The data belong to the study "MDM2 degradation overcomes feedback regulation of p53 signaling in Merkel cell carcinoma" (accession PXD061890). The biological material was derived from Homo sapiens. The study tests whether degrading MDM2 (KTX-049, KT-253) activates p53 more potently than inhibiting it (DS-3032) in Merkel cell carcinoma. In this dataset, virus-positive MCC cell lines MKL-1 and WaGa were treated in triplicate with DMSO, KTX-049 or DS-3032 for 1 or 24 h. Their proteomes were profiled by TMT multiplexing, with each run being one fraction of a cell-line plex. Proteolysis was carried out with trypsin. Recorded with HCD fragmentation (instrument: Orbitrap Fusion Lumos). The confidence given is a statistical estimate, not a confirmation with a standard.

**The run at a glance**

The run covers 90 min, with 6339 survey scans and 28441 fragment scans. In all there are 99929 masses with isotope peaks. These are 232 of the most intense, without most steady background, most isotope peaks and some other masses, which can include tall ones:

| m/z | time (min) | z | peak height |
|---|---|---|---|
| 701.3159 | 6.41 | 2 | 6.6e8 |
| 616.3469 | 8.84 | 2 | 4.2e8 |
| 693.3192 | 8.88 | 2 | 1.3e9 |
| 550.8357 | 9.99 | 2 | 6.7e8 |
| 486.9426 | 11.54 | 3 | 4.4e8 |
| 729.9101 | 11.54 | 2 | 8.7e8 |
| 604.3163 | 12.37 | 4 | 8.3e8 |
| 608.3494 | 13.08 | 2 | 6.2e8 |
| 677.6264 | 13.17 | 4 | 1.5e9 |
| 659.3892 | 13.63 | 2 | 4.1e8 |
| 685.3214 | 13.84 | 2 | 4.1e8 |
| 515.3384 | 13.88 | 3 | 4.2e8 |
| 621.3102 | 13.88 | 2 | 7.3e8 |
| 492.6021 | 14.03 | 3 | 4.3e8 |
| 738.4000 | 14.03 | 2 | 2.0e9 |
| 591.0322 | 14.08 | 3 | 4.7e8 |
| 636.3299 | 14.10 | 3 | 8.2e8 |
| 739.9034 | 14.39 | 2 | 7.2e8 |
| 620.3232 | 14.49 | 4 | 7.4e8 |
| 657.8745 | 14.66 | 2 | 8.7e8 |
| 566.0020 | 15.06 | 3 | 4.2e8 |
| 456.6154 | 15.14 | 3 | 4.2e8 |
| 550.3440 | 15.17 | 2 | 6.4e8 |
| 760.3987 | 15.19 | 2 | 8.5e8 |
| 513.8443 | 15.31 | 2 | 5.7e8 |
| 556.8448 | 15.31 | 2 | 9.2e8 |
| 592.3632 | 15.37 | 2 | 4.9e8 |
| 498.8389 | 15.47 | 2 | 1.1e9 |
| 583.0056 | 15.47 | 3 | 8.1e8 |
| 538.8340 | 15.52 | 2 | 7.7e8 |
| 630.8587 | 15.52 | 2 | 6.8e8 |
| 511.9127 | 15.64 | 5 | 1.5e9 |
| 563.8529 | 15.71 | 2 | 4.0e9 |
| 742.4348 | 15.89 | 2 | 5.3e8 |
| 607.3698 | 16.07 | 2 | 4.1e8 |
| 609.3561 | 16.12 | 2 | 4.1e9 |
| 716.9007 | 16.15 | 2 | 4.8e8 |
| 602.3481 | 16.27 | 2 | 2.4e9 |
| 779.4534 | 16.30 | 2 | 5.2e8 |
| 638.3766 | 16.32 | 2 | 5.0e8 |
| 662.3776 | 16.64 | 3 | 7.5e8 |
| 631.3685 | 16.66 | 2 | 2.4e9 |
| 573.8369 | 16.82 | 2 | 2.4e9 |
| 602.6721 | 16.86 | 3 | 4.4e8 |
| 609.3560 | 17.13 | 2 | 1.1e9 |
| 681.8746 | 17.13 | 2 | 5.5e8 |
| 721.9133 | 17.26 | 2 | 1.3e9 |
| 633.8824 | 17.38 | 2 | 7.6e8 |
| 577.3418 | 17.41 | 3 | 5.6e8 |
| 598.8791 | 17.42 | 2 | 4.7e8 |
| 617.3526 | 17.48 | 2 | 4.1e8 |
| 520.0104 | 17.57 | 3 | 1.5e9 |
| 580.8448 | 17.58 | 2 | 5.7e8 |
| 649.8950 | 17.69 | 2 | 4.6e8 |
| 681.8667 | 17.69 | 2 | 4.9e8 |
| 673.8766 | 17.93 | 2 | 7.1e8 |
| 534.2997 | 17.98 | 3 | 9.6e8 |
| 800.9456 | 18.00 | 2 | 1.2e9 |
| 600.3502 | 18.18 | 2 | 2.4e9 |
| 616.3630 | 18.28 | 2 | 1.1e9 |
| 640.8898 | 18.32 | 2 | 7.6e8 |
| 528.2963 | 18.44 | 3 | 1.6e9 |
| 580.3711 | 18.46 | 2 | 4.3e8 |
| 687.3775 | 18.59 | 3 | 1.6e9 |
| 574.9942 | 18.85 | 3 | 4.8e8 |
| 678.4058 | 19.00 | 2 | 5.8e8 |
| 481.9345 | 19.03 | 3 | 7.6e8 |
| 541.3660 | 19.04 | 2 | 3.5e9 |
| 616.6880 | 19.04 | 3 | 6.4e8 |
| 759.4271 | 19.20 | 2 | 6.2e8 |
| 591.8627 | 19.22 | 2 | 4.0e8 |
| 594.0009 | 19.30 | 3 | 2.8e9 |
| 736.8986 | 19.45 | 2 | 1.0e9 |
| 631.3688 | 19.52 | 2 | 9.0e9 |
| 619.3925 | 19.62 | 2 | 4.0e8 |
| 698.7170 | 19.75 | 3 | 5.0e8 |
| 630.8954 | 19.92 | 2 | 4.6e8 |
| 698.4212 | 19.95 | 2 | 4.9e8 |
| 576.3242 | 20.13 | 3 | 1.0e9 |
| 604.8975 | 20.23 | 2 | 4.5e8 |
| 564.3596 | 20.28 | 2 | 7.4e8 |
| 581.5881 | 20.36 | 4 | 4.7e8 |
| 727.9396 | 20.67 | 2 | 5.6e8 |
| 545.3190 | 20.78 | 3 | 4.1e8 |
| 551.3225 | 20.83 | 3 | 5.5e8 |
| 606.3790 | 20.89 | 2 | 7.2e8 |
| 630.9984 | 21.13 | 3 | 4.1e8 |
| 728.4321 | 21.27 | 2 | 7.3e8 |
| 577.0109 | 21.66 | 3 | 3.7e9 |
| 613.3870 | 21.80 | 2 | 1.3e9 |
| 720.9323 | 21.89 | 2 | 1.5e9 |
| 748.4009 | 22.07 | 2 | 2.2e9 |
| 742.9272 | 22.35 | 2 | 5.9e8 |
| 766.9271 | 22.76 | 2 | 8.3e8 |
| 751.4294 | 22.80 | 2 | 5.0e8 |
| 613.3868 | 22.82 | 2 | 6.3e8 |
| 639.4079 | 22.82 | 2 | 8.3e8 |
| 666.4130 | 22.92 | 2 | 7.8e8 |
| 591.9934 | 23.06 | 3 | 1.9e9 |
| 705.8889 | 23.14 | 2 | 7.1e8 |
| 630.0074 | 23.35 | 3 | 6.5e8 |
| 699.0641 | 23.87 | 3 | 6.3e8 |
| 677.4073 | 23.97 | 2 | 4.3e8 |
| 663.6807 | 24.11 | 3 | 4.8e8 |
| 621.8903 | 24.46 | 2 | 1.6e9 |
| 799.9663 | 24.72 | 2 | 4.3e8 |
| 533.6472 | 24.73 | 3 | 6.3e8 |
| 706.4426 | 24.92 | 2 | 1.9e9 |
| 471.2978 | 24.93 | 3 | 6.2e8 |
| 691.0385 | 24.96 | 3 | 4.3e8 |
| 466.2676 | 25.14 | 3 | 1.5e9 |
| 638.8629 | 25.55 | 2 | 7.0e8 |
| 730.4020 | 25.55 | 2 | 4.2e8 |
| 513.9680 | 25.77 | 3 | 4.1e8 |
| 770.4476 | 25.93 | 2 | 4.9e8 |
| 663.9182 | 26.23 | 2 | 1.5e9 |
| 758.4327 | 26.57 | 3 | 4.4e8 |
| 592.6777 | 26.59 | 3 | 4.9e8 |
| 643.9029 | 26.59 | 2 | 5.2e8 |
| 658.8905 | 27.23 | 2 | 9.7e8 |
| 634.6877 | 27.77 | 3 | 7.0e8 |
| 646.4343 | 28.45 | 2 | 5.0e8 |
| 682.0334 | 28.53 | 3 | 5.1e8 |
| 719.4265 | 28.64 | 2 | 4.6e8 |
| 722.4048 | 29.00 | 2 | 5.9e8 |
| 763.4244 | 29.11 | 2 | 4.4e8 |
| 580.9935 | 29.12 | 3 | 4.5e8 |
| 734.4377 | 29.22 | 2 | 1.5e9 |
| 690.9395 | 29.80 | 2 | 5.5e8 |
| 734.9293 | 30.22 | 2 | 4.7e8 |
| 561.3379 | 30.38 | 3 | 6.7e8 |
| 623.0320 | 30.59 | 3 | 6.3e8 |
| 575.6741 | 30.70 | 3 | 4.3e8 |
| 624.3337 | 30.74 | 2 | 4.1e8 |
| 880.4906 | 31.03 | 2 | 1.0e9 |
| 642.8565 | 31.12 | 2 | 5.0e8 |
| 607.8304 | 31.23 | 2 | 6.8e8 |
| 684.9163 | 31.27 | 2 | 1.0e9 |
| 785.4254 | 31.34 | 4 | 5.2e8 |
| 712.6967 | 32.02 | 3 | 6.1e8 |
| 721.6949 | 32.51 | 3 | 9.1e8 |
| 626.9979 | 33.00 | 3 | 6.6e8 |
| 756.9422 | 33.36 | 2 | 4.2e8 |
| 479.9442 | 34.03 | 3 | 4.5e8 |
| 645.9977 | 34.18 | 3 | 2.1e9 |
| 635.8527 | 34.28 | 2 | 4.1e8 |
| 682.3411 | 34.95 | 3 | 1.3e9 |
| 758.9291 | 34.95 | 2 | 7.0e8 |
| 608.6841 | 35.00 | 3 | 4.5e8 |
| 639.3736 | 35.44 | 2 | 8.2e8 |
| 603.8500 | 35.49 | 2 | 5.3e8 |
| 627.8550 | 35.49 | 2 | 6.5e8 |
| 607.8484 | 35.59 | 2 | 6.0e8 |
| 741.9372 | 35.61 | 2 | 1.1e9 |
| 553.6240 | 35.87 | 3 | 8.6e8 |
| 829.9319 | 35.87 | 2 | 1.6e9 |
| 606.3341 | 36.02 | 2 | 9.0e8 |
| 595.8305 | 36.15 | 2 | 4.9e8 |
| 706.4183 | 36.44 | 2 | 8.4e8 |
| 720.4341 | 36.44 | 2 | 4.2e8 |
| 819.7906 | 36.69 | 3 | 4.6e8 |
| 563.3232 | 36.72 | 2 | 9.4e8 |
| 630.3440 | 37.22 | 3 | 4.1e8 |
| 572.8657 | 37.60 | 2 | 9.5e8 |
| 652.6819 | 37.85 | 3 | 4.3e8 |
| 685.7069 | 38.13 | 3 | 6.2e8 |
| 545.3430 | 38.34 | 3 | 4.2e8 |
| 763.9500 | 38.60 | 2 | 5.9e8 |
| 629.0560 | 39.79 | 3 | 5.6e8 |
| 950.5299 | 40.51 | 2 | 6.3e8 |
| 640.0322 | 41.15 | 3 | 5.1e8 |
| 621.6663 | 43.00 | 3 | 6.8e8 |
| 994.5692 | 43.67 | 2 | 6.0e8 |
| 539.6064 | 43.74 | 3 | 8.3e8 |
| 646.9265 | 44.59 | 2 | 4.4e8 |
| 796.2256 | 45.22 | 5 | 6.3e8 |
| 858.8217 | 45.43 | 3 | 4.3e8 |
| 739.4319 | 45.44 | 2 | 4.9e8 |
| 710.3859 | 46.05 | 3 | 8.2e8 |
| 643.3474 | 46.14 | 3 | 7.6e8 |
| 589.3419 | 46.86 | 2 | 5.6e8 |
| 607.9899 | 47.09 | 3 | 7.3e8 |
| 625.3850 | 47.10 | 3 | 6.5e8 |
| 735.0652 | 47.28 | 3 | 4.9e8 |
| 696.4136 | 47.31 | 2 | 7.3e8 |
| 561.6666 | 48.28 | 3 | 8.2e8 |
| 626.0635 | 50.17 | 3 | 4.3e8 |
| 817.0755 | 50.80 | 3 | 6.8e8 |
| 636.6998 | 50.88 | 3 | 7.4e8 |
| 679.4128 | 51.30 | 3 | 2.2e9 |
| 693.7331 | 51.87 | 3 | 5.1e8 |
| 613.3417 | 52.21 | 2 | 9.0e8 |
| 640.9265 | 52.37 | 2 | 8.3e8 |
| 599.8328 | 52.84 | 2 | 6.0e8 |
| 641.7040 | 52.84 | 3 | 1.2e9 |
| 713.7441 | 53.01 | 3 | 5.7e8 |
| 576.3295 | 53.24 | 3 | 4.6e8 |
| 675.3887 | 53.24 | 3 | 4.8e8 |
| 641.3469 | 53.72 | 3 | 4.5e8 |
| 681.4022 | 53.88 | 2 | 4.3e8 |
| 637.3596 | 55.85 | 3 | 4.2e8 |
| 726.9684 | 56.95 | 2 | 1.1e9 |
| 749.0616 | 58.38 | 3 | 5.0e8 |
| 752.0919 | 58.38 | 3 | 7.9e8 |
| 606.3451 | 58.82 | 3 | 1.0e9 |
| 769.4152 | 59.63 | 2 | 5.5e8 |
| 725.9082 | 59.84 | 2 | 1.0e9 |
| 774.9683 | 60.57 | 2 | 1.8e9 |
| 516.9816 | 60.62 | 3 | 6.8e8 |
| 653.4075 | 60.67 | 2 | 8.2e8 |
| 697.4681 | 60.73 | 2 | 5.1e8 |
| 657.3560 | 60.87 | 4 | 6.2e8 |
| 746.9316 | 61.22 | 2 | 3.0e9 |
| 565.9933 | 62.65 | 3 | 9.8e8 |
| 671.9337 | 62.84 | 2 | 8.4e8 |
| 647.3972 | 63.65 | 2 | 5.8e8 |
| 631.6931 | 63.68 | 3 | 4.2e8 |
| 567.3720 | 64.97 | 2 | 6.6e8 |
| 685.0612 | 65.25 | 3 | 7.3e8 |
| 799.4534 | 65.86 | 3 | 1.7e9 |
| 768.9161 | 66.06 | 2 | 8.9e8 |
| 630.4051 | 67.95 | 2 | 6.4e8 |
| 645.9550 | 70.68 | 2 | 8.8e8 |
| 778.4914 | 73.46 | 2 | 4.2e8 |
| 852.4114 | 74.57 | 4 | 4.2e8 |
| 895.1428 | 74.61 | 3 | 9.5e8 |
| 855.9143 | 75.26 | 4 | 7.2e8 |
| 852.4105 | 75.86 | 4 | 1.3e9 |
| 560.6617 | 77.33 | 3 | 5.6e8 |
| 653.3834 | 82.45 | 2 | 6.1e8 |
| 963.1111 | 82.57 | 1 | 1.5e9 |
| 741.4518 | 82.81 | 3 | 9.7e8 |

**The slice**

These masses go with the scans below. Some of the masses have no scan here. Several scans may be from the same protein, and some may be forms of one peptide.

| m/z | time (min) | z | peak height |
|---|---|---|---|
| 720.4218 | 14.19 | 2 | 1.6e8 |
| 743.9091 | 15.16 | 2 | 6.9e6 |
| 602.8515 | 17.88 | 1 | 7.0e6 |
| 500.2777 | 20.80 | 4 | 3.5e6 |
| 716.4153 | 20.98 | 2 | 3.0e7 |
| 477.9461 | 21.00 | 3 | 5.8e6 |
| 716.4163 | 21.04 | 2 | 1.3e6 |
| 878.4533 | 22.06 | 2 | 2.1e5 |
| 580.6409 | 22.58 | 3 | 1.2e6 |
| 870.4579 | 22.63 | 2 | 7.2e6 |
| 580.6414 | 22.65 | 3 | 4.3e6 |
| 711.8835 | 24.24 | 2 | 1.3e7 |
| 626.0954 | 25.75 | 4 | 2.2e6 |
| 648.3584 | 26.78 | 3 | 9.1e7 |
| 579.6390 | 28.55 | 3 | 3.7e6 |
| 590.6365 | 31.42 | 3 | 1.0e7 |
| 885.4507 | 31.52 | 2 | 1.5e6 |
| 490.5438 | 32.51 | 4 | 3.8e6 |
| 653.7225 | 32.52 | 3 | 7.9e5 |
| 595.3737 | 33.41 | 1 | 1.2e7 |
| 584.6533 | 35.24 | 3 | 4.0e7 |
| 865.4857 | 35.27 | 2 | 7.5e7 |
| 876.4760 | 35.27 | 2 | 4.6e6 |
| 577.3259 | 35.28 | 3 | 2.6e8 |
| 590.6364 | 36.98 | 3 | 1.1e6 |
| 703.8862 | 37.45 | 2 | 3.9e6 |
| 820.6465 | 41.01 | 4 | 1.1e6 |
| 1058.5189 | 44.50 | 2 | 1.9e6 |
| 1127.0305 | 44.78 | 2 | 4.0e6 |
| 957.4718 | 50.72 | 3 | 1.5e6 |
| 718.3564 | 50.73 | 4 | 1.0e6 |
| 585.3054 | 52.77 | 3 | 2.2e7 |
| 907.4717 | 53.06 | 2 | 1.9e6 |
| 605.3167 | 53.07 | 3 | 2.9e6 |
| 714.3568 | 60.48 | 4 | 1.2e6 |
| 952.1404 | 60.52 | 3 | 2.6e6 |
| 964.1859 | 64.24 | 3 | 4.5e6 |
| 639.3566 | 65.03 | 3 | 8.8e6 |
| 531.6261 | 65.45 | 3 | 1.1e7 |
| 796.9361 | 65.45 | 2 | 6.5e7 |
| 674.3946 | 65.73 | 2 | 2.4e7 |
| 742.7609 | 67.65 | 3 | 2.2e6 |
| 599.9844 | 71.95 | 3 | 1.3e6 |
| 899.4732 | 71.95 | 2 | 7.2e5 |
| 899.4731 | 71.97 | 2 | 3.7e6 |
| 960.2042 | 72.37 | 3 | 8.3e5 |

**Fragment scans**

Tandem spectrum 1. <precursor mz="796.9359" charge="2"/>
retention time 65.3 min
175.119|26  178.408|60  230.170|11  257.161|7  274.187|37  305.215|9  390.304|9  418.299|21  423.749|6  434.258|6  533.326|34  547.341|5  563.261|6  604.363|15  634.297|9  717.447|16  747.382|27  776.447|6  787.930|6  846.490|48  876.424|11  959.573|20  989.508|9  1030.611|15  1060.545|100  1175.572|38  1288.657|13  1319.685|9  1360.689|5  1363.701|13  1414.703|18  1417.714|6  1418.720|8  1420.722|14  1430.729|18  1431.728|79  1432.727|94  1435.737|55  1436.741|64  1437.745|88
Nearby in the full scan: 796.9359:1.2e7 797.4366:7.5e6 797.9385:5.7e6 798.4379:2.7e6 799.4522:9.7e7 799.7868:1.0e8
Rank 1: [+304.2071]-LDALEIAC[+57.0215]EVR, probability 0.99
Source protein: Coiled-coil and C2 domain-containing protein 1A (CC2D1A, Q6P1N0)
Labelled peaks:
  175.119 y1
  274.187 y2
  563.261 y4
  634.297 y5
  747.382 y6
  876.424 y7
  989.508 y8
  1060.545 y9
  1175.572 y10
  418.299 b1
  533.326 b2
  604.363 b3
  717.447 b4
  846.490 b5
  959.573 b6
  1030.611 b7
  1319.685 b9
  257.161 y2-NH3
  390.304 a1
  787.930 precursor-H2O^2
  305.215 cleaved tag

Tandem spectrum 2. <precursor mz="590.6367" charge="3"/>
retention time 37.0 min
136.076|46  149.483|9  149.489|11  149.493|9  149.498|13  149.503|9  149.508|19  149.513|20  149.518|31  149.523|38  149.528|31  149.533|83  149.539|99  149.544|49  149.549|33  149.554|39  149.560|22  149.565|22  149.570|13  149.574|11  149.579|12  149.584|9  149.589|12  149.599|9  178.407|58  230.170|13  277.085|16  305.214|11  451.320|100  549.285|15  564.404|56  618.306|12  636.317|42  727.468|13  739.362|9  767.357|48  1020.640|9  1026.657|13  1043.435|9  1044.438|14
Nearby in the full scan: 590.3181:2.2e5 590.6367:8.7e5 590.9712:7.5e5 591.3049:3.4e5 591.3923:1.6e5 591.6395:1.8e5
Rank 1: [+304.2071]-EDSMM[+15.9949]EYLK[+304.2071], probability 0.98
Source protein: Radixin (RDX, P35241)
Labelled peaks:
  451.320 y1
  564.404 y2
  727.468 y3
  549.285 b2
  636.317 b3
  767.357 b4
  1043.435 b6
  618.306 b3-H2O
  739.362 a4
  136.076 imm Y
  305.214 cleaved tag

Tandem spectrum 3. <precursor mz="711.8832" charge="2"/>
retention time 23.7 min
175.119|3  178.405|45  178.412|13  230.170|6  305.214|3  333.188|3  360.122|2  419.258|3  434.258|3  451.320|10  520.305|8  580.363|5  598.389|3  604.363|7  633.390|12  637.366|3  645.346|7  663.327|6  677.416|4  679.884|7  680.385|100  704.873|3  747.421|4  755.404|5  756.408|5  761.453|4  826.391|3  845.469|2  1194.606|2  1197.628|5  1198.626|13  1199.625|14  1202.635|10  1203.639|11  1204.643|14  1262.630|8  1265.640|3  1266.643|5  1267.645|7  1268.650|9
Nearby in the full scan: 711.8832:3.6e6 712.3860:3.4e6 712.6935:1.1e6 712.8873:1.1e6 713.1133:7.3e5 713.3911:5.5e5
Rank 1: [+304.2071]-GLEPM[+15.9949]LEASR, probability 0.90
Source protein: Coiled-coil and C2 domain-containing protein 1A (CC2D1A, Q6P1N0)
Labelled peaks:
  175.119 y1
  333.188 y3
  604.363 b3
  755.404 y7-CH4SO
  679.884 precursor-CH4SO^2
  305.214 cleaved tag

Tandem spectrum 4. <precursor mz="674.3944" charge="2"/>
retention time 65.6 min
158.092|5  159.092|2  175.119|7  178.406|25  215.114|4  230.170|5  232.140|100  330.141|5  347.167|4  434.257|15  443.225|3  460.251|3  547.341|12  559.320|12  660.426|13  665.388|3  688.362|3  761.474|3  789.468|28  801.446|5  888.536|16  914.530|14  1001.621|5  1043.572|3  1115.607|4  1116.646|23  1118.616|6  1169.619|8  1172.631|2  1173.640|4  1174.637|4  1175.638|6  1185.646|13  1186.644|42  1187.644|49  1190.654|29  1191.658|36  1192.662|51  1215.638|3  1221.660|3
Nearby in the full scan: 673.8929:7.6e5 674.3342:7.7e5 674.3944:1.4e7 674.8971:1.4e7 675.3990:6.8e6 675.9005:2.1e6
Rank 1: [+304.2071]-EILEVLDGR, probability 0.99
Source protein: Coiled-coil and C2 domain-containing protein 1A (CC2D1A, Q6P1N0)
Labelled peaks:
  175.119 y1
  232.140 y2
  347.167 y3
  460.251 y4
  559.320 y5
  688.362 y6
  801.446 y7
  914.530 y8
  434.257 b1
  547.341 b2
  660.426 b3
  789.468 b4
  888.536 b5
  1001.621 b6
  1116.646 b7
  158.092 y1-NH3
  215.114 y2-NH3
  330.141 y3-NH3
  443.225 y4-NH3
  761.474 a4
  665.388 precursor-H2O^2

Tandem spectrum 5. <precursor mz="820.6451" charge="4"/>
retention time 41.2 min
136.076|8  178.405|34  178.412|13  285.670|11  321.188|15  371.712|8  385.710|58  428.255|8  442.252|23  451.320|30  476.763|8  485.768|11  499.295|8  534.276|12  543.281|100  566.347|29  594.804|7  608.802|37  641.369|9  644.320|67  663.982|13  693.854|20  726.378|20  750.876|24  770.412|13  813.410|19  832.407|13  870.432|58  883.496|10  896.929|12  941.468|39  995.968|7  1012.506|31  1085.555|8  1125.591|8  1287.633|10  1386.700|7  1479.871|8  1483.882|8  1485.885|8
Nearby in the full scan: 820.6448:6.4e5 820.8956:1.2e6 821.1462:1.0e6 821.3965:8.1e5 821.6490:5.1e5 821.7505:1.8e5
Rank 1: [+304.2071]-GHAAEISDMAVNYENTM[+15.9949]IAAGSC[+57.0215]DK[+304.2071], probability 0.99
Source protein: PH-interacting protein (PHIP, Q8WWQ0)
Labelled peaks:
  451.320 y1
  566.347 y2
  726.378 y3
  813.410 y4
  870.432 y5
  941.468 y6
  1012.506 y7
  1125.591 y8
  499.295 b2
  285.670 b3^2
  641.369 b4
  321.188 b4^2
  770.412 b5
  385.710 b5^2
  883.496 b6
  442.252 b6^2
  485.768 b7^2
  1085.555 b8
  543.281 b8^2
  608.802 b9^2
  1287.633 b10
  644.320 b10^2
  1386.700 b11
  693.854 b11^2
  750.876 b12^2
  832.407 b13^2
  896.929 b14^2
  476.763 b7-H2O^2
  534.276 b8-H2O^2
  995.968 b16-NH3^2
  136.076 imm Y

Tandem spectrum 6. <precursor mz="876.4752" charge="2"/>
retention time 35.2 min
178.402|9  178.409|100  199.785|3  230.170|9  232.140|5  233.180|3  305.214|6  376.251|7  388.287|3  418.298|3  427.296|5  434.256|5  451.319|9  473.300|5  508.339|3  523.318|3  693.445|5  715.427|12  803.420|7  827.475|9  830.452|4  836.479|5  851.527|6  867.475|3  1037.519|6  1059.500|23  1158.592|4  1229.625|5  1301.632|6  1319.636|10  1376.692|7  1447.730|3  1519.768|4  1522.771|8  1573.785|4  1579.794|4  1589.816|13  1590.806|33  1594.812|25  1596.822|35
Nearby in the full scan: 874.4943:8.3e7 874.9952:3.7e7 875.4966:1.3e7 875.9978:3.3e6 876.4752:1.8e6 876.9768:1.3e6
Rank 1: [+304.2071]-AFAAQEDLEK[+304.2071] + a sodium ion in place of a proton (+21.982 Da) (site open), probability 0.90
Source protein: Radixin (RDX, P35241)
Labelled peaks:
  451.319 y1
  693.445 y3
  830.452 y4
  1158.592 y7
  1229.625 y8
  1376.692 y9
  376.251 b1
  523.318 b2
  1059.500 b7
  1301.632 b9
  867.475 precursor-H2O^2
  305.214 cleaved tag

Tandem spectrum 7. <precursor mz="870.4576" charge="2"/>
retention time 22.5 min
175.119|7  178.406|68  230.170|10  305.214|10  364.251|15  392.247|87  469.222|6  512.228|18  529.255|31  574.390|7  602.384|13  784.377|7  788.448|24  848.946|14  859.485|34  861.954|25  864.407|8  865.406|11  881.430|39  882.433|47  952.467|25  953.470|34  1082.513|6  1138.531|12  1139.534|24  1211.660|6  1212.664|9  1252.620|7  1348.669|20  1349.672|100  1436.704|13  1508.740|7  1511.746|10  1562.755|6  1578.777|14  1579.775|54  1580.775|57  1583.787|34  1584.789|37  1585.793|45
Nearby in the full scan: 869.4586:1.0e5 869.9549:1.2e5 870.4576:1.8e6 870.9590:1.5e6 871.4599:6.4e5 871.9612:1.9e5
Rank 1: [+304.2071]-SPLGEAPPGTPPC[+57.0215]R, probability 0.99
Source protein: Zinc finger protein 428 (ZNF428, Q96B54)
Labelled peaks:
  175.119 y1
  529.255 y4
  784.377 y7
  881.430 y8
  952.467 y9
  1138.531 y11
  1348.669 y13
  392.247 b1
  602.384 b3
  788.448 b5
  859.485 b6
  1211.660 b10
  512.228 y4-NH3
  864.407 y8-NH3
  364.251 a1
  574.390 a3
  305.214 cleaved tag

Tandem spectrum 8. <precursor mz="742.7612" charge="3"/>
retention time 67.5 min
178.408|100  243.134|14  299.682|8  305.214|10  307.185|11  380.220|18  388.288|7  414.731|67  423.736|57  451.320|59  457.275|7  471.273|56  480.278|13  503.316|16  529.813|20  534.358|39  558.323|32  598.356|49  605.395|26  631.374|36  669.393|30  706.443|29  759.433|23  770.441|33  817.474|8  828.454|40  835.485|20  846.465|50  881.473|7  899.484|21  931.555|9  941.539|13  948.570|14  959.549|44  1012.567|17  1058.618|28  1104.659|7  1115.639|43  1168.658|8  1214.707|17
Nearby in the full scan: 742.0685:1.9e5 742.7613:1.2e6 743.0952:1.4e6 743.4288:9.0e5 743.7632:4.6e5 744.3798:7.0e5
Rank 1: [+304.2071]-PTQQSLVGVLETAM[+15.9949]K[+304.2071], probability 0.99
Source protein: Coiled-coil and C2 domain-containing protein 1A (CC2D1A, Q6P1N0)
Labelled peaks:
  451.320 y1
  598.356 y2
  299.682 y2^2
  669.393 y3
  770.441 y4
  899.484 y5
  1012.567 y6
  1168.658 y8
  503.316 b2
  631.374 b3
  759.433 b4
  846.465 b5
  959.549 b6
  1058.618 b7
  1115.639 b8
  1214.707 b9
  534.358 y2-CH4SO
  605.395 y3-CH4SO
  706.443 y4-CH4SO
  835.485 y5-CH4SO
  881.473 y5-H2O
  948.570 y6-CH4SO
  1104.659 y8-CH4SO
  828.454 b5-H2O
  941.539 b6-H2O
  931.555 a6
  243.134 internal LE
  305.214 cleaved tag

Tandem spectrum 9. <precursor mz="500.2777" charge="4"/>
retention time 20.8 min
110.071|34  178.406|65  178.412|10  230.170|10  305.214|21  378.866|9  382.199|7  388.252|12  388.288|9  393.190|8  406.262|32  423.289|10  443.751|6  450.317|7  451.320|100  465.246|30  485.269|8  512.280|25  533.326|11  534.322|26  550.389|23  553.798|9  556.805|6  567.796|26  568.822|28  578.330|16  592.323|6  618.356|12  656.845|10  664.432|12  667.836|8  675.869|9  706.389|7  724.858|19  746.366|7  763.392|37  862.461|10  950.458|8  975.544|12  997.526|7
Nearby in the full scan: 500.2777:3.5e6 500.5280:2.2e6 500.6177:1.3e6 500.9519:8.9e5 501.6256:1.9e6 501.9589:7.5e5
Rank 1: [+304.2071]-TQNDVLHAENVK[+304.2071] with a sodium ion in place of a proton (+21.982 Da); the site is not settled, probability 0.90
Source protein: Radixin (RDX, P35241)
Labelled peaks:
  451.320 y1
  550.389 y2
  664.432 y3
  443.751 y5^2
  512.280 y6^2
  568.822 y7^2
  618.356 y8^2
  675.869 y9^2
  406.262 b1
  534.322 b2
  763.392 b4
  862.461 b5
  975.544 b6
  556.805 b7^2
  592.323 b8^2
  667.836 b9^2
  724.858 b10^2
  746.366 b4-NH3
  465.246 internal DVLH
  110.071 imm H
  305.214 cleaved tag

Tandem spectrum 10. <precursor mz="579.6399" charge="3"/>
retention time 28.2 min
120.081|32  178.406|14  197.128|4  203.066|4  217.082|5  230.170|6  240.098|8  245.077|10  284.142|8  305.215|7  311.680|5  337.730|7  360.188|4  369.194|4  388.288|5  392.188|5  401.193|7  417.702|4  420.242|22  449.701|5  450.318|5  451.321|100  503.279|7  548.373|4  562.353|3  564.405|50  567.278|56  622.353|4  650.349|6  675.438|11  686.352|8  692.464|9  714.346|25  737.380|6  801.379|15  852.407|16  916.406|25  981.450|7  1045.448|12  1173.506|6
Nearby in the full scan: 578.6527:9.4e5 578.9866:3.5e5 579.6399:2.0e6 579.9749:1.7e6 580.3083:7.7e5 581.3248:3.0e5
Rank 1: [+304.2071]-DM[+15.9949]FSDEQLK[+304.2071], probability 0.99
Source protein: Rho guanine nucleotide exchange factor 9 (ARHGEF9, O43307)
Labelled peaks:
  451.321 y1
  564.405 y2
  692.464 y3
  420.242 b1
  567.278 b2
  714.346 b3
  801.379 b4
  916.406 b5
  1045.448 b6
  1173.506 b7
  675.438 y3-NH3
  503.279 y6-H2O^2
  650.349 b3-CH4SO
  737.380 b4-CH4SO
  852.407 b5-CH4SO
  981.450 b6-CH4SO
  686.352 a3
  203.066 internal SD
  217.082 internal DE-CO
  245.077 internal DE
  120.081 imm F
  305.215 cleaved tag

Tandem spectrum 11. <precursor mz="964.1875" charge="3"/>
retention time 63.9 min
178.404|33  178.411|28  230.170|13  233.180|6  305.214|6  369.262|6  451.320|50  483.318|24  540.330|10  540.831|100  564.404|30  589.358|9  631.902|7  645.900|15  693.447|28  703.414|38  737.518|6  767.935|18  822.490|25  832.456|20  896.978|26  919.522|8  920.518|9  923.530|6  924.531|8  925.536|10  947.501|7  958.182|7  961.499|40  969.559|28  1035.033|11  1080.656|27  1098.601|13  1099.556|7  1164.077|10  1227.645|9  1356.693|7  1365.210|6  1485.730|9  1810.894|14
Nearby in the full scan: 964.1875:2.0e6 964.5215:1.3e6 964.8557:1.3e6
Rank 1: [+304.2071]-K[+304.2071]IDDPIDEEEEFEELK[+304.2071], probability 0.99
Source protein: PH-interacting protein (PHIP, Q8WWQ0)
Labelled peaks:
  451.320 y1
  564.404 y2
  693.447 y3
  822.490 y4
  969.559 y5
  1098.601 y6
  1227.645 y7
  1356.693 y8
  1485.730 y9
  1810.894 y12
  737.518 b1
  369.262 b1^2
  483.318 b3^2
  1080.656 b4
  540.831 b4^2
  589.358 b5^2
  645.900 b6^2
  703.414 b7^2
  767.935 b8^2
  832.456 b9^2
  896.978 b10^2
  961.499 b11^2
  1035.033 b12^2
  1099.556 b13^2
  1164.077 b14^2
  958.182 precursor-H2O^3
  305.214 cleaved tag

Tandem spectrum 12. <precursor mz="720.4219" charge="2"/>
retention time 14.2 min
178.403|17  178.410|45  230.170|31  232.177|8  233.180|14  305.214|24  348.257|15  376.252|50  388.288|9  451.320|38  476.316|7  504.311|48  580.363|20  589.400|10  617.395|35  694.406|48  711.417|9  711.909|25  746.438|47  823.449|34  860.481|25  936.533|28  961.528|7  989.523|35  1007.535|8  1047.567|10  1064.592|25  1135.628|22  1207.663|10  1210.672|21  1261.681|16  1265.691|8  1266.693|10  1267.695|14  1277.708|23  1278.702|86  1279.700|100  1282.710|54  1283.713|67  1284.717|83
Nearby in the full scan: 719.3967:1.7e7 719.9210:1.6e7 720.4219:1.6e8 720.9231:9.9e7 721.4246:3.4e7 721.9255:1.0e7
Rank 1: [+304.2071]-AQLENEK[+304.2071], probability 0.99
Source protein: Radixin (RDX, P35241) (or a close relative)
Labelled peaks:
  451.320 y1
  580.363 y2
  694.406 y3
  823.449 y4
  936.533 y5
  1064.592 y6
  376.252 b1
  504.311 b2
  617.395 b3
  746.438 b4
  860.481 b5
  989.523 b6
  1047.567 y6-NH3
  348.257 a1
  476.316 a2
  589.400 a3
  961.528 a6
  711.417 precursor-H2O^2
  711.909 precursor-NH3^2
  305.214 cleaved tag

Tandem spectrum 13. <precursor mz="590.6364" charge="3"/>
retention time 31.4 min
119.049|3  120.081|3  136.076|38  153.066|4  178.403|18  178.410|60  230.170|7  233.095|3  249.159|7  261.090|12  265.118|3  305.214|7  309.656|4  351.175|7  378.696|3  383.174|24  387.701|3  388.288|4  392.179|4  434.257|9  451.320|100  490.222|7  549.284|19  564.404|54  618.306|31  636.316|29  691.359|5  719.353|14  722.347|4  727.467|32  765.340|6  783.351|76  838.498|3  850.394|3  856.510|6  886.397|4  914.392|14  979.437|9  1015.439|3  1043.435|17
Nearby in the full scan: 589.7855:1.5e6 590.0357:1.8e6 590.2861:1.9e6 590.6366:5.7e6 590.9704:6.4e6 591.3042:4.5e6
The same precursor as scan 2, but 6 min earlier. A modification may sit on another residue here, which would move the fragments between the two sites. Shared peaks include that scan's b2, b3, b6, y1, y2 and y3.
Rank 1: [+304.2071]-EDSM[+15.9949]MEYLK[+304.2071], probability 0.99
Source protein: Radixin (RDX, P35241)
Labelled peaks:
  451.320 y1
  564.404 y2
  727.467 y3
  856.510 y4
  434.257 b1
  549.284 b2
  636.316 b3
  783.351 b4
  914.392 b5
  1043.435 b6
  838.498 y4-H2O
  618.306 b3-H2O
  719.353 b4-CH4SO
  765.340 b4-H2O
  850.394 b5-CH4SO
  979.437 b6-CH4SO
  886.397 a5
  1015.439 a6
  233.095 internal ME-CO
  261.090 internal ME
  136.076 imm Y
  305.214 cleaved tag

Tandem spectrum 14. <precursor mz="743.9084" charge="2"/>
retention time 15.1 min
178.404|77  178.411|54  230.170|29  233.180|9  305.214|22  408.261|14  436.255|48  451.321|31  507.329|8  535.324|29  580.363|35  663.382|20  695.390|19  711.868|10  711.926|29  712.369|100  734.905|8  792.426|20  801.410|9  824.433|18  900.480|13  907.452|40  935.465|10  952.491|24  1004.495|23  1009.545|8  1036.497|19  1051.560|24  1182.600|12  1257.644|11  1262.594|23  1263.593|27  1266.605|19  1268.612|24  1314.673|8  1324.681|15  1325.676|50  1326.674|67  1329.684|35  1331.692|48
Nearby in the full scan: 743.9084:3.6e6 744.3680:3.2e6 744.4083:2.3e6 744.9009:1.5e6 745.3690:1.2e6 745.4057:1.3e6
Rank 1: [+304.2071]-MVQEDEK[+304.2071], probability 0.99
Source protein: Rho guanine nucleotide exchange factor 9 (ARHGEF9, O43307)
Labelled peaks:
  451.321 y1
  580.363 y2
  695.390 y3
  824.433 y4
  952.491 y5
  1051.560 y6
  436.255 b1
  535.324 b2
  663.382 b3
  792.426 b4
  907.452 b5
  1036.497 b6
  935.465 y5-NH3
  408.261 a1
  507.329 a2
  734.905 precursor-H2O^2
  305.214 cleaved tag

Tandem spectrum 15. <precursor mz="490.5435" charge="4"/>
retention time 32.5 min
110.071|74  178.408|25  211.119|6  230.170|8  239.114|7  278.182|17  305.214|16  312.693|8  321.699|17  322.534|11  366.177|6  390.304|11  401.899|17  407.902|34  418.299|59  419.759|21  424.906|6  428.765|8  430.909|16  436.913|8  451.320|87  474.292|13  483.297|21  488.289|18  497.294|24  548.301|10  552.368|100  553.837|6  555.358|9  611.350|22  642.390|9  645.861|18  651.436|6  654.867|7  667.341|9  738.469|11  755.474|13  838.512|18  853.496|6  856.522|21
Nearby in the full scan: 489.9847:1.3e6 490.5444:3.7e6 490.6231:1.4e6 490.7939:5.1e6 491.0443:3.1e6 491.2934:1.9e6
Rank 1: [+304.2071]-IHSLTHLDSVTK[+304.2071], probability 0.99
Source protein: Lys-63-specific deubiquitinase BRCC36 (BRCC3, P46736)
Labelled peaks:
  451.320 y1
  552.368 y2
  651.436 y3
  738.469 y4
  853.496 y5
  418.299 b1
  555.358 b2
  278.182 b2^2
  642.390 b3
  321.699 b3^2
  755.474 b4
  856.522 b5
  428.765 b5^2
  497.294 b6^2
  553.837 b7^2
  611.350 b8^2
  407.902 b8^3
  654.867 b9^2
  436.913 b9^3
  312.693 b3-H2O^2
  838.512 b5-H2O
  419.759 b5-H2O^2
  488.289 b6-H2O^2
  645.861 b9-H2O^2
  390.304 a1
  211.119 internal TH-CO
  239.114 internal TH
  366.177 internal HLD
  110.071 imm H
  305.214 cleaved tag

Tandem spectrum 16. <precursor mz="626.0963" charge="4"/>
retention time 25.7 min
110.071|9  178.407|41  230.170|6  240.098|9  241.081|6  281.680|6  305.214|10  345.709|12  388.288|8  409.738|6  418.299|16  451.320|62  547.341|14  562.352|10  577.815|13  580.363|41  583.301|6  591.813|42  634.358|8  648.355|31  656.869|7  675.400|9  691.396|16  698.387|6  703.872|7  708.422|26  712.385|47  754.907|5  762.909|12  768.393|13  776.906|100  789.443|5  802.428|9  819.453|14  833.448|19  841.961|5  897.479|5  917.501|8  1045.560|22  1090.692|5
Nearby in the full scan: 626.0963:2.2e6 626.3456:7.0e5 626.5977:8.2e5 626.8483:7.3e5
Rank 1: [+304.2071]-LEQNQQHLQELQQEK[+304.2071], probability 0.99
Source protein: Lys-63-specific deubiquitinase BRCC36 (BRCC3, P46736)
Labelled peaks:
  451.320 y1
  580.363 y2
  708.422 y3
  418.299 b1
  547.341 b2
  675.400 b3
  789.443 b4
  917.501 b5
  1045.560 b6
  591.813 b7^2
  648.355 b8^2
  712.385 b9^2
  776.906 b10^2
  833.448 b11^2
  897.479 b12^2
  562.352 y2-H2O
  281.680 y2-H2O^2
  691.396 y3-NH3
  345.709 y3-H2O^2
  819.453 y4-NH3
  409.738 y4-H2O^2
  583.301 b7-NH3^2
  703.872 b9-NH3^2
  768.393 b10-NH3^2
  110.071 imm H
  305.214 cleaved tag

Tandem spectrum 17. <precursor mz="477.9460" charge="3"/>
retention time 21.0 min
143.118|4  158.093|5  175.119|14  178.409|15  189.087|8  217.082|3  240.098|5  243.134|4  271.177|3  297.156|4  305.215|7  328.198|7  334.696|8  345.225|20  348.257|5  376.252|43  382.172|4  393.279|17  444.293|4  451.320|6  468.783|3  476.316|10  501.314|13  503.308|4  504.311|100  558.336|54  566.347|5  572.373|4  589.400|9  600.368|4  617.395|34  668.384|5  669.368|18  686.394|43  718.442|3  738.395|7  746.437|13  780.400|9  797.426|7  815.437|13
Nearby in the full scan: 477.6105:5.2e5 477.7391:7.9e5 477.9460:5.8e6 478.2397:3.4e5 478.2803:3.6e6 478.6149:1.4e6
Rank 1: [+304.2071]-AQLEQGGVGIR, probability 0.99
Source protein: Coiled-coil and C2 domain-containing protein 1A (CC2D1A, Q6P1N0)
Labelled peaks:
  175.119 y1
  345.225 y3
  444.293 y4
  501.314 y5
  558.336 y6
  686.394 y7
  815.437 y8
  376.252 b1
  504.311 b2
  617.395 b3
  746.437 b4
  158.093 y1-NH3
  271.177 y2-NH3
  328.198 y3-NH3
  669.368 y7-NH3
  797.426 y8-H2O
  600.368 b3-NH3
  348.257 a1
  476.316 a2
  589.400 a3
  718.442 a4
  243.134 internal LE
  305.215 cleaved tag

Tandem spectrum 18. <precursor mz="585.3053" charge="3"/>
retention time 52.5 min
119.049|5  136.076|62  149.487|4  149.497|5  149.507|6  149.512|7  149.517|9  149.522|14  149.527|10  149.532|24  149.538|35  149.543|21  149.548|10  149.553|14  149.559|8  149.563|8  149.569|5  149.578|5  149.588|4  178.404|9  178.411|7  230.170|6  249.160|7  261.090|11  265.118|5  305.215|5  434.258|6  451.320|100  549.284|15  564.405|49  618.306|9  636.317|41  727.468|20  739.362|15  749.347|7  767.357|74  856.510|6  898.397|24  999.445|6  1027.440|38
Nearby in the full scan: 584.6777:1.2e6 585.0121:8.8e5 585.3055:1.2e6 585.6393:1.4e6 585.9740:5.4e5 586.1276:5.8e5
Relative to scan 13, the neutral mass is about 15.99 Da lighter. The peaks in common include that scan's b1, b2, b3, y1, y2, y3 and y4. Shifted by that mass: that scan's b4 to 767.357, b5 to 898.397, b6 to 1027.440.
Rank 1: [+304.2071]-EDSMMEYLK[+304.2071], probability 0.99
Source protein: Radixin (RDX, P35241)
Labelled peaks:
  451.320 y1
  564.405 y2
  727.468 y3
  856.510 y4
  434.258 b1
  549.284 b2
  636.317 b3
  767.357 b4
  898.397 b5
  1027.440 b6
  618.306 b3-H2O
  749.347 b4-H2O
  739.362 a4
  999.445 a6
  261.090 internal ME
  136.076 imm Y
  305.215 cleaved tag

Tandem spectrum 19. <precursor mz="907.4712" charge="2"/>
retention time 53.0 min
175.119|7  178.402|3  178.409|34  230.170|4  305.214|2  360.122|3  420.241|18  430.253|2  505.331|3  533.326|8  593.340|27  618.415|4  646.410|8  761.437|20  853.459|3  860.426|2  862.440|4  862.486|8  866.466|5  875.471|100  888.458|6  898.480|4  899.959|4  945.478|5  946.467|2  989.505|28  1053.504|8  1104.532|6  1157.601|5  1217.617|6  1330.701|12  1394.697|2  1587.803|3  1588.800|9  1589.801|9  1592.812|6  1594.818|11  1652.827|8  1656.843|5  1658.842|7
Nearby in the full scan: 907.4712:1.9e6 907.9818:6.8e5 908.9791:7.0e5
Rank 1: [+304.2071]-DIIDTPM[+15.9949]DFATVR, probability 0.99
Source protein: PH-interacting protein (PHIP, Q8WWQ0)
Labelled peaks:
  175.119 y1
  593.340 y5
  1053.504 y9
  1394.697 y12
  420.241 b1
  533.326 b2
  646.410 b3
  761.437 b4
  862.486 b5
  888.458 y8-CH4SO
  989.505 y9-CH4SO
  1104.532 y10-CH4SO
  1217.617 y11-CH4SO
  1330.701 y12-CH4SO
  1157.601 b8-CH4SO
  505.331 a2
  618.415 a3
  875.471 precursor-CH4SO^2
  360.122 internal PM[+15.9949]D
  305.214 cleaved tag

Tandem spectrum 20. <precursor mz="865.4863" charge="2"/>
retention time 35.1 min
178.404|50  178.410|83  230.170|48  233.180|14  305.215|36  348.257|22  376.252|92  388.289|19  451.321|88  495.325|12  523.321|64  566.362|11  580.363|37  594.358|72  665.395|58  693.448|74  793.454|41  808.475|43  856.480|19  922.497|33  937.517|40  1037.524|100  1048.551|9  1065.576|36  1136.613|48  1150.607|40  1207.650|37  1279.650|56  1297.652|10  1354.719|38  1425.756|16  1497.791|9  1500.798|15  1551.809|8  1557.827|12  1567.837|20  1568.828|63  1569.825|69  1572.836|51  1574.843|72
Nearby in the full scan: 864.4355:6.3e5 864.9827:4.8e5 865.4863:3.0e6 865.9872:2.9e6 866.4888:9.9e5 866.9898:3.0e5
Compared with scan 6, this peptide measures about 21.98 Da lighter. The peaks in common include scan 6's b1, b2, y1 and y3. Shifted by that mass: scan 6's b7 to 1037.524, b9 to 1279.650, y4 to 808.475, y7 to 1136.613, y8 to 1207.650.
Rank 1: [+304.2071]-AFAAQEDLEK[+304.2071], probability 0.99
Source protein: Radixin (RDX, P35241)
Labelled peaks:
  451.321 y1
  580.363 y2
  693.448 y3
  808.475 y4
  937.517 y5
  1065.576 y6
  1136.613 y7
  1207.650 y8
  1354.719 y9
  376.252 b1
  523.321 b2
  594.358 b3
  665.395 b4
  793.454 b5
  922.497 b6
  1037.524 b7
  1150.607 b8
  1279.650 b9
  1048.551 y6-NH3
  348.257 a1
  495.325 a2
  566.362 a3
  856.480 precursor-H2O^2
  305.215 cleaved tag

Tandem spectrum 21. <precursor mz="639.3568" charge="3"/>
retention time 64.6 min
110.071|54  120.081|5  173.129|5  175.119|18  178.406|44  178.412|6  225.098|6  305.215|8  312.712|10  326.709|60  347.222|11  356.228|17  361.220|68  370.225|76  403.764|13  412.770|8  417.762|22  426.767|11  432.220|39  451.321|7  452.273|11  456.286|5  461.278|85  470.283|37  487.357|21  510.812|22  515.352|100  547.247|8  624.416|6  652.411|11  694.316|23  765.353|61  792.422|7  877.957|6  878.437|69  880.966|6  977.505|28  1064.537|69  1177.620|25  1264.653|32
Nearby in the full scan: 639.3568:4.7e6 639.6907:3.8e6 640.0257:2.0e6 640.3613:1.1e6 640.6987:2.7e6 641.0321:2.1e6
Rank 1: [+304.2071]-PLHSLSVLAFDQER, probability 0.99
Source protein: Coiled-coil and C2 domain-containing protein 1A (CC2D1A, Q6P1N0)
Labelled peaks:
  175.119 y1
  432.220 y3
  547.247 y4
  694.316 y5
  765.353 y6
  878.437 y7
  977.505 y8
  1064.537 y9
  1177.620 y10
  1264.653 y11
  515.352 b2
  652.411 b3
  326.709 b3^2
  370.225 b4^2
  426.767 b5^2
  470.283 b6^2
  361.220 b4-H2O^2
  417.762 b5-H2O^2
  461.278 b6-H2O^2
  510.812 b7-H2O^2
  487.357 a2
  624.416 a3
  225.098 internal HS
  110.071 imm H
  120.081 imm F
  305.215 cleaved tag

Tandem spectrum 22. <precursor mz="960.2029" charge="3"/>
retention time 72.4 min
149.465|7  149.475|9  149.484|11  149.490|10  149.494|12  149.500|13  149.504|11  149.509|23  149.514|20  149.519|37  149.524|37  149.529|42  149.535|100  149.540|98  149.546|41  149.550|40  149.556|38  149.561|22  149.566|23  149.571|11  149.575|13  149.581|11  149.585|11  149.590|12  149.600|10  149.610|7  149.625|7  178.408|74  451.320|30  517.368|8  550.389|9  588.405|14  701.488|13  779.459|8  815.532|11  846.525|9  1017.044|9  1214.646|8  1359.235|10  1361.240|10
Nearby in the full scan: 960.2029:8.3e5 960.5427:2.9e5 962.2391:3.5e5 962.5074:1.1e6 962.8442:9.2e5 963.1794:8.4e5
Rank 1: [+304.2071]-SILLDMATRPAGQNLQGIEDK[+304.2071], probability 0.60
Source protein: PH-interacting protein (PHIP, Q8WWQ0), if the peptide is right
Labelled peaks:
  451.320 y1
  1017.044 y16^2
  846.525 b5
  1214.646 b20^2

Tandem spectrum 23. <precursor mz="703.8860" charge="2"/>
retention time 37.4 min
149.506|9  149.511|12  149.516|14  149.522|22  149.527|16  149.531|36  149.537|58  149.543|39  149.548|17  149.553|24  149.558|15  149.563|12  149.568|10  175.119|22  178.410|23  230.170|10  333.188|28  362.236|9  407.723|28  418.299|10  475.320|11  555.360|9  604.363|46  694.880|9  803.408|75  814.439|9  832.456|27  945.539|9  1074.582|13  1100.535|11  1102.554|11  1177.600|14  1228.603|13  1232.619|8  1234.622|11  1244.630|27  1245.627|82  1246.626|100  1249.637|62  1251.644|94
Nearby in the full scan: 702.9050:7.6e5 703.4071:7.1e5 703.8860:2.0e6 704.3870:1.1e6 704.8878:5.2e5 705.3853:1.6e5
Compared with scan 3, this peptide measures about 15.99 Da lighter. Shared peaks include scan 3's b3, y1 and y3.
Rank 1: [+304.2071]-GLEPMLEASR, probability 0.99
Source protein: Coiled-coil and C2 domain-containing protein 1A (CC2D1A, Q6P1N0)
Labelled peaks:
  175.119 y1
  333.188 y3
  803.408 y7
  362.236 b1
  475.320 b2
  604.363 b3
  832.456 b5
  945.539 b6
  1074.582 b7
  814.439 b5-H2O
  694.880 precursor-H2O^2

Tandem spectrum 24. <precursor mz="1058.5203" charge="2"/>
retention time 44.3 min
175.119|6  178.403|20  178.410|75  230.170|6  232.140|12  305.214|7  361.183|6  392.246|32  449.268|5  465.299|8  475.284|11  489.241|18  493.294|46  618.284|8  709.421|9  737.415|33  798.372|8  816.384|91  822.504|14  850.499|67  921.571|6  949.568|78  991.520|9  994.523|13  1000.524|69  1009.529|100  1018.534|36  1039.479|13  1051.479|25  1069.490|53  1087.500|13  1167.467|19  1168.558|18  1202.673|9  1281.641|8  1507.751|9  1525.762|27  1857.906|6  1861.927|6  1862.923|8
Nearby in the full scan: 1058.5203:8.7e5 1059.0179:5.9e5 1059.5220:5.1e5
Rank 1: no peptide assigned

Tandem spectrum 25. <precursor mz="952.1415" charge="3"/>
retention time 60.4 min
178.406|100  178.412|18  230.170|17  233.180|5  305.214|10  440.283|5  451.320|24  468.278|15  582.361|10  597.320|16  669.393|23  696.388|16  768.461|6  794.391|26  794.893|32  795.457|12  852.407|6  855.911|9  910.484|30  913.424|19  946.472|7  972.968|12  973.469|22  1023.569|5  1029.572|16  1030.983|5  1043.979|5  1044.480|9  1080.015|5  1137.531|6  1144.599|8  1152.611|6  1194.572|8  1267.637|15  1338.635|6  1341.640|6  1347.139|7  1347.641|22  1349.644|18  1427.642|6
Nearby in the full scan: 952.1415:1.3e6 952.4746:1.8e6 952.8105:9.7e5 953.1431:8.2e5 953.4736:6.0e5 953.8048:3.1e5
Rank 1: [+304.2071]-YEVVDIEDGRDDDFNVSMK[+304.2071], probability 0.99
Source protein: Rho guanine nucleotide exchange factor 9 (ARHGEF9, O43307)
Labelled peaks:
  451.320 y1
  582.361 y2
  669.393 y3
  768.461 y4
  1029.572 y6
  1144.599 y7
  794.391 y11^2
  972.968 y14^2
  1080.015 y16^2
  468.278 b1
  597.320 b2
  696.388 b3
  795.457 b4
  910.484 b5
  1023.569 b6
  1152.611 b7
  1267.637 b8
  855.911 b12^2
  913.424 b13^2
  1043.979 b15^2
  440.283 a1
  946.472 precursor-NH3^3
  305.214 cleaved tag
  794.893 y11^2 isotope
  973.469 y14^2 isotope
  1044.480 b15^2 isotope

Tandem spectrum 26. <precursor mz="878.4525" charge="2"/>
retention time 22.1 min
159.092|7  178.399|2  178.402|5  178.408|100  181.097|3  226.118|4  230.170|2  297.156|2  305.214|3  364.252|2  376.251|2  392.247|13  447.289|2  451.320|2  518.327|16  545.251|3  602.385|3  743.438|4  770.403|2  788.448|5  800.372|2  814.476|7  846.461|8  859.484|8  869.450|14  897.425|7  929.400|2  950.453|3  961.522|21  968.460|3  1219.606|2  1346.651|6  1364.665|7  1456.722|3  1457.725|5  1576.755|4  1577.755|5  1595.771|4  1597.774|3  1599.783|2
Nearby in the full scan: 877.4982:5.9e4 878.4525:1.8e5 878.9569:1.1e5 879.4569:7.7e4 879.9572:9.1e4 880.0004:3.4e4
Rank 1: [+304.2071]-SPLGEAPPGTP[+15.9949]PC[+57.0215]R, probability 0.15; or [+304.2071]-SPLGEAPPGTPP[+15.9949]C[+57.0215]R, probability 0.15; or [+304.2071]-SPLGEAPP[+15.9949]GTPPC[+57.0215]R, probability 0.05
These differ only in where the modification sits.
Source protein: Zinc finger protein 428 (ZNF428, Q96B54), if the peptide is right
Labelled peaks for the leading candidate:
  545.251 y4
  800.372 y7
  897.425 y8
  968.460 y9
  1364.665 y13
  392.247 b1
  602.385 b3
  788.448 b5
  859.484 b6
  950.453 y9-H2O
  1346.651 y13-H2O
  364.252 a1
  869.450 precursor-H2O^2
  305.214 cleaved tag

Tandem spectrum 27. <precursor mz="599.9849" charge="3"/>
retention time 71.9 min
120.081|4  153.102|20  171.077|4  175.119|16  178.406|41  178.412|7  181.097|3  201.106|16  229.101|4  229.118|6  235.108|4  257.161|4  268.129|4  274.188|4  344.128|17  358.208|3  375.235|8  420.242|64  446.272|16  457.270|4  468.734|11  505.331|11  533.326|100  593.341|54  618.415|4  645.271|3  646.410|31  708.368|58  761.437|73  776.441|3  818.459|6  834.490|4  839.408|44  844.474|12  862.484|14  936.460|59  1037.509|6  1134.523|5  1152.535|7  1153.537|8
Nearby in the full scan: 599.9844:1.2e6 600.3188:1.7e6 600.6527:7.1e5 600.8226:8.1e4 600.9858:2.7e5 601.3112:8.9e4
Against scan 19, this peptide measures about 15.99 Da lighter. Shared peaks include scan 19's b1, b2, b3, b4, b5, y1 and y5. Moved by the same mass: scan 19's y9 to 1037.509.
Rank 1: [+304.2071]-DIIDTPMDFATVR, probability 0.99
Source protein: PH-interacting protein (PHIP, Q8WWQ0)
Labelled peaks:
  175.119 y1
  274.188 y2
  375.235 y3
  446.272 y4
  593.341 y5
  708.368 y6
  839.408 y7
  936.460 y8
  468.734 y8^2
  1037.509 y9
  1152.535 y10
  420.242 b1
  533.326 b2
  646.410 b3
  761.437 b4
  862.484 b5
  257.161 y2-NH3
  358.208 y3-NH3
  1134.523 y10-H2O
  844.474 b5-H2O
  505.331 a2
  618.415 a3
  834.490 a5
  201.106 internal PM-CO
  229.101 internal PM
  229.118 internal ID
  344.128 internal PMD
  120.081 imm F
  1153.537 y10 isotope

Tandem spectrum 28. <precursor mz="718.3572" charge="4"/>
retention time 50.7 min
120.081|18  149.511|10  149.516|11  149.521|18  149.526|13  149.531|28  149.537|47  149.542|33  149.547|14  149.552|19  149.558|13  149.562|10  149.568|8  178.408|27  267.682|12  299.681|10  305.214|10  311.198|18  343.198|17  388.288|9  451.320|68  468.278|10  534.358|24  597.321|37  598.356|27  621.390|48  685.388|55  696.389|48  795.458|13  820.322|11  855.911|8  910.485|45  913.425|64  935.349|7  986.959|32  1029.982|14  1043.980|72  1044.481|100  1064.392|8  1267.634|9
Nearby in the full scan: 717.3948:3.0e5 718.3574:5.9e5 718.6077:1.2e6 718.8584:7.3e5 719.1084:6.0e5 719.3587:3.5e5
Against scan 25, the neutral mass is about 16.00 Da heavier. Shared peaks include that scan's b3, b4, b5, b8, b12^2, b13^2, b15^2 and y1. Shifted by that mass: scan 25's y2 to 598.356, y3 to 685.388.
Rank 1: [+304.2071]-YEVVDIEDGRDDDFNVSM[+15.9949]K[+304.2071], probability 0.99
Source protein: Rho guanine nucleotide exchange factor 9 (ARHGEF9, O43307)
Labelled peaks:
  451.320 y1
  598.356 y2
  299.681 y2^2
  685.388 y3
  343.198 y3^2
  468.278 b1
  597.321 b2
  696.389 b3
  795.458 b4
  910.485 b5
  1267.634 b8
  855.911 b12^2
  913.425 b13^2
  986.959 b14^2
  1043.980 b15^2
  534.358 y2-CH4SO
  267.682 y2-CH4SO^2
  621.390 y3-CH4SO
  311.198 y3-CH4SO^2
  120.081 imm F
  305.214 cleaved tag
  1044.481 b15^2 isotope

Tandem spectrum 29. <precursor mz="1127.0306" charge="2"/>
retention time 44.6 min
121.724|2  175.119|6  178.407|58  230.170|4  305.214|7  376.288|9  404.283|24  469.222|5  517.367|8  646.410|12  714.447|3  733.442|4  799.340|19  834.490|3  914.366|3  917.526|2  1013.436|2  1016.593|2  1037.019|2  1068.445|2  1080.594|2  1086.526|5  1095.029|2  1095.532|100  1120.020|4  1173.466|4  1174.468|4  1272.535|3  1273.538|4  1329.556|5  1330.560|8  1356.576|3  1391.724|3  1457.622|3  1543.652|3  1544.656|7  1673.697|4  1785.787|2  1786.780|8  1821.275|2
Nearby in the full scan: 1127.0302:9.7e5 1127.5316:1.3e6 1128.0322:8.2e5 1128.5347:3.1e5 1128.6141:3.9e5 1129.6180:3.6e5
Rank 1: [+304.2071]-VLESTM[+15.9949]VC[+57.0215]VDNSEYMR, probability 0.99
Source protein: 26S proteasome non-ATPase regulatory subunit 4 (PSMD4, P55036)
Labelled peaks:
  175.119 y1
  469.222 y3
  799.340 y6
  914.366 y7
  1013.436 y8
  1173.466 y9
  1272.535 y10
  404.283 b1
  517.367 b2
  646.410 b3
  733.442 b4
  834.490 b5
  1080.594 b7
  1543.652 y13-CH4SO
  1785.787 y15-CH4SO
  917.526 b6-CH4SO
  1016.593 b7-CH4SO
  376.288 a1
  1095.029 precursor-CH4SO^2
  305.214 cleaved tag
  1174.468 y9 isotope
  1273.538 y10 isotope

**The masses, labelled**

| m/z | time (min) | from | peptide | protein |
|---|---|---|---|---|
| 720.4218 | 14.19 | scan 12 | [+304.2071]-AQLENEK[+304.2071] | RDX (or a close relative) |
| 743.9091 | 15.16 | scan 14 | [+304.2071]-MVQEDEK[+304.2071] | ARHGEF9 |
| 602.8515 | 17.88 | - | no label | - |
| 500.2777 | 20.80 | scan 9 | [+304.2071]-TQNDVLHAENVK[+304.2071] + a sodium ion in place of a proton (+21.982 Da) (site open) | RDX |
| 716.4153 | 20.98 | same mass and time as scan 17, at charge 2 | [+304.2071]-AQLEQGGVGIR | CC2D1A |
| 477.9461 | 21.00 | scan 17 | [+304.2071]-AQLEQGGVGIR | CC2D1A |
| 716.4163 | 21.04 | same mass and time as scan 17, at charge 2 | [+304.2071]-AQLEQGGVGIR | CC2D1A |
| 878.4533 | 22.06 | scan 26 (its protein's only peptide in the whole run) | [+304.2071]-SPLGEAPPGTP[+15.9949]PC[+57.0215]R (only a guess) | ZNF428, if the peptide is right (rests on one peptide) |
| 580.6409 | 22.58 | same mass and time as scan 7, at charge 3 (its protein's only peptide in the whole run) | [+304.2071]-SPLGEAPPGTPPC[+57.0215]R | ZNF428 (rests on one peptide) |
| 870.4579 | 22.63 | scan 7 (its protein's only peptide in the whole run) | [+304.2071]-SPLGEAPPGTPPC[+57.0215]R | ZNF428 (rests on one peptide) |
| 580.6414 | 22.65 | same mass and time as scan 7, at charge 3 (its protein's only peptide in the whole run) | [+304.2071]-SPLGEAPPGTPPC[+57.0215]R | ZNF428 (rests on one peptide) |
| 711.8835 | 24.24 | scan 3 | [+304.2071]-GLEPM[+15.9949]LEASR | CC2D1A |
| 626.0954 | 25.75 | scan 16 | [+304.2071]-LEQNQQHLQELQQEK[+304.2071] | BRCC3 |
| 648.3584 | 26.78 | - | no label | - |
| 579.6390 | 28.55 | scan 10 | [+304.2071]-DM[+15.9949]FSDEQLK[+304.2071] | ARHGEF9 |
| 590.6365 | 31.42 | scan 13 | [+304.2071]-EDSM[+15.9949]MEYLK[+304.2071] | RDX |
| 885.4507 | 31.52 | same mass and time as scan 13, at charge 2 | [+304.2071]-EDSM[+15.9949]MEYLK[+304.2071] | RDX |
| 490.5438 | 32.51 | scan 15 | [+304.2071]-IHSLTHLDSVTK[+304.2071] | BRCC3 |
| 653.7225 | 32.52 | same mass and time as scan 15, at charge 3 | [+304.2071]-IHSLTHLDSVTK[+304.2071] | BRCC3 |
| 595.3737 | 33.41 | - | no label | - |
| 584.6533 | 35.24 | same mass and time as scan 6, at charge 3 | [+304.2071]-AFAAQEDLEK[+304.2071] plus a sodium ion in place of a proton (+21.982 Da), site not determined | RDX |
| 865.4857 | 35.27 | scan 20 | [+304.2071]-AFAAQEDLEK[+304.2071] | RDX |
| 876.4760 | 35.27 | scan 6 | [+304.2071]-AFAAQEDLEK[+304.2071] plus a sodium ion in place of a proton (+21.982 Da), site not determined | RDX |
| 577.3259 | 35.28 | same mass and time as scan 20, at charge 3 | [+304.2071]-AFAAQEDLEK[+304.2071] | RDX |
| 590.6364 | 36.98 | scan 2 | [+304.2071]-EDSMM[+15.9949]EYLK[+304.2071] | RDX |
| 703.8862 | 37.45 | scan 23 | [+304.2071]-GLEPMLEASR | CC2D1A |
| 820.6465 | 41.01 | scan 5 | [+304.2071]-GHAAEISDMAVNYENTM[+15.9949]IAAGSC[+57.0215]DK[+304.2071] | PHIP |
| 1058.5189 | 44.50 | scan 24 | no label | - |
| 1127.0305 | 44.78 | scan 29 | [+304.2071]-VLESTM[+15.9949]VC[+57.0215]VDNSEYMR | PSMD4 |
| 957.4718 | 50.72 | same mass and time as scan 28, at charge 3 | [+304.2071]-YEVVDIEDGRDDDFNVSM[+15.9949]K[+304.2071] | ARHGEF9 |
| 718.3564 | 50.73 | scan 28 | [+304.2071]-YEVVDIEDGRDDDFNVSM[+15.9949]K[+304.2071] | ARHGEF9 |
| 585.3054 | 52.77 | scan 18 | [+304.2071]-EDSMMEYLK[+304.2071] | RDX |
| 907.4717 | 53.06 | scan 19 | [+304.2071]-DIIDTPM[+15.9949]DFATVR | PHIP |
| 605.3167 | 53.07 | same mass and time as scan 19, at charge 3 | [+304.2071]-DIIDTPM[+15.9949]DFATVR | PHIP |
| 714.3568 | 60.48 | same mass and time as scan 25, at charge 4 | [+304.2071]-YEVVDIEDGRDDDFNVSMK[+304.2071] | ARHGEF9 |
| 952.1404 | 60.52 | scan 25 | [+304.2071]-YEVVDIEDGRDDDFNVSMK[+304.2071] | ARHGEF9 |
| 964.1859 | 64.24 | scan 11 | [+304.2071]-K[+304.2071]IDDPIDEEEEFEELK[+304.2071] | PHIP |
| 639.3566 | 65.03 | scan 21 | [+304.2071]-PLHSLSVLAFDQER | CC2D1A |
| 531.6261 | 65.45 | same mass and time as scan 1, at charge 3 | [+304.2071]-LDALEIAC[+57.0215]EVR | CC2D1A |
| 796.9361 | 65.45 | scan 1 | [+304.2071]-LDALEIAC[+57.0215]EVR | CC2D1A |
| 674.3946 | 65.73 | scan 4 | [+304.2071]-EILEVLDGR | CC2D1A |
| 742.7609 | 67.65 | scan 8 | [+304.2071]-PTQQSLVGVLETAM[+15.9949]K[+304.2071] | CC2D1A |
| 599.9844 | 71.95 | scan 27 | [+304.2071]-DIIDTPMDFATVR | PHIP |
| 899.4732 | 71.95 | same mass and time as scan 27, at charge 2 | [+304.2071]-DIIDTPMDFATVR | PHIP |
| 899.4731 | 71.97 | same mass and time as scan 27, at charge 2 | [+304.2071]-DIIDTPMDFATVR | PHIP |
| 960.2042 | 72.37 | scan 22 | [+304.2071]-SILLDMATRPAGQNLQGIEDK[+304.2071] (uncertain) | PHIP, if the peptide is right |

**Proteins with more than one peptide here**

- Scans 1, 3, 4, 8, 17, 21 and 23: 6 peptides of Coiled-coil and C2 domain-containing protein 1A (CC2D1A, Q6P1N0). These scans cover residues 420-434, 529-538, 758-777, 844-857 and 892-902 of its 951 residues.
- Scans 2, 6, 9, 12, 13, 18 and 20: 4 peptides of Radixin (RDX, P35241). These scans cover residues 185-193, 321-327, 449-458 and 545-556 of its 583 residues. 1 of the peptides could also come from a close relative.
- Scans 5, 11, 19 and 27: 3 peptides of PH-interacting protein (PHIP, Q8WWQ0). These scans cover residues 223-247, 1355-1367 and 1745-1760 of its 1821 residues. Scan 22 may belong here too.
- Scans 10, 14, 25 and 28: 3 peptides of Rho guanine nucleotide exchange factor 9 (ARHGEF9, O43307). These scans cover residues 138-146, 371-389 and 426-432 of its 516 residues.
- Scans 15 and 16: 2 peptides of Lys-63-specific deubiquitinase BRCC36 (BRCC3, P46736). These scans cover residues 250-261 and 291-305 of its 316 residues.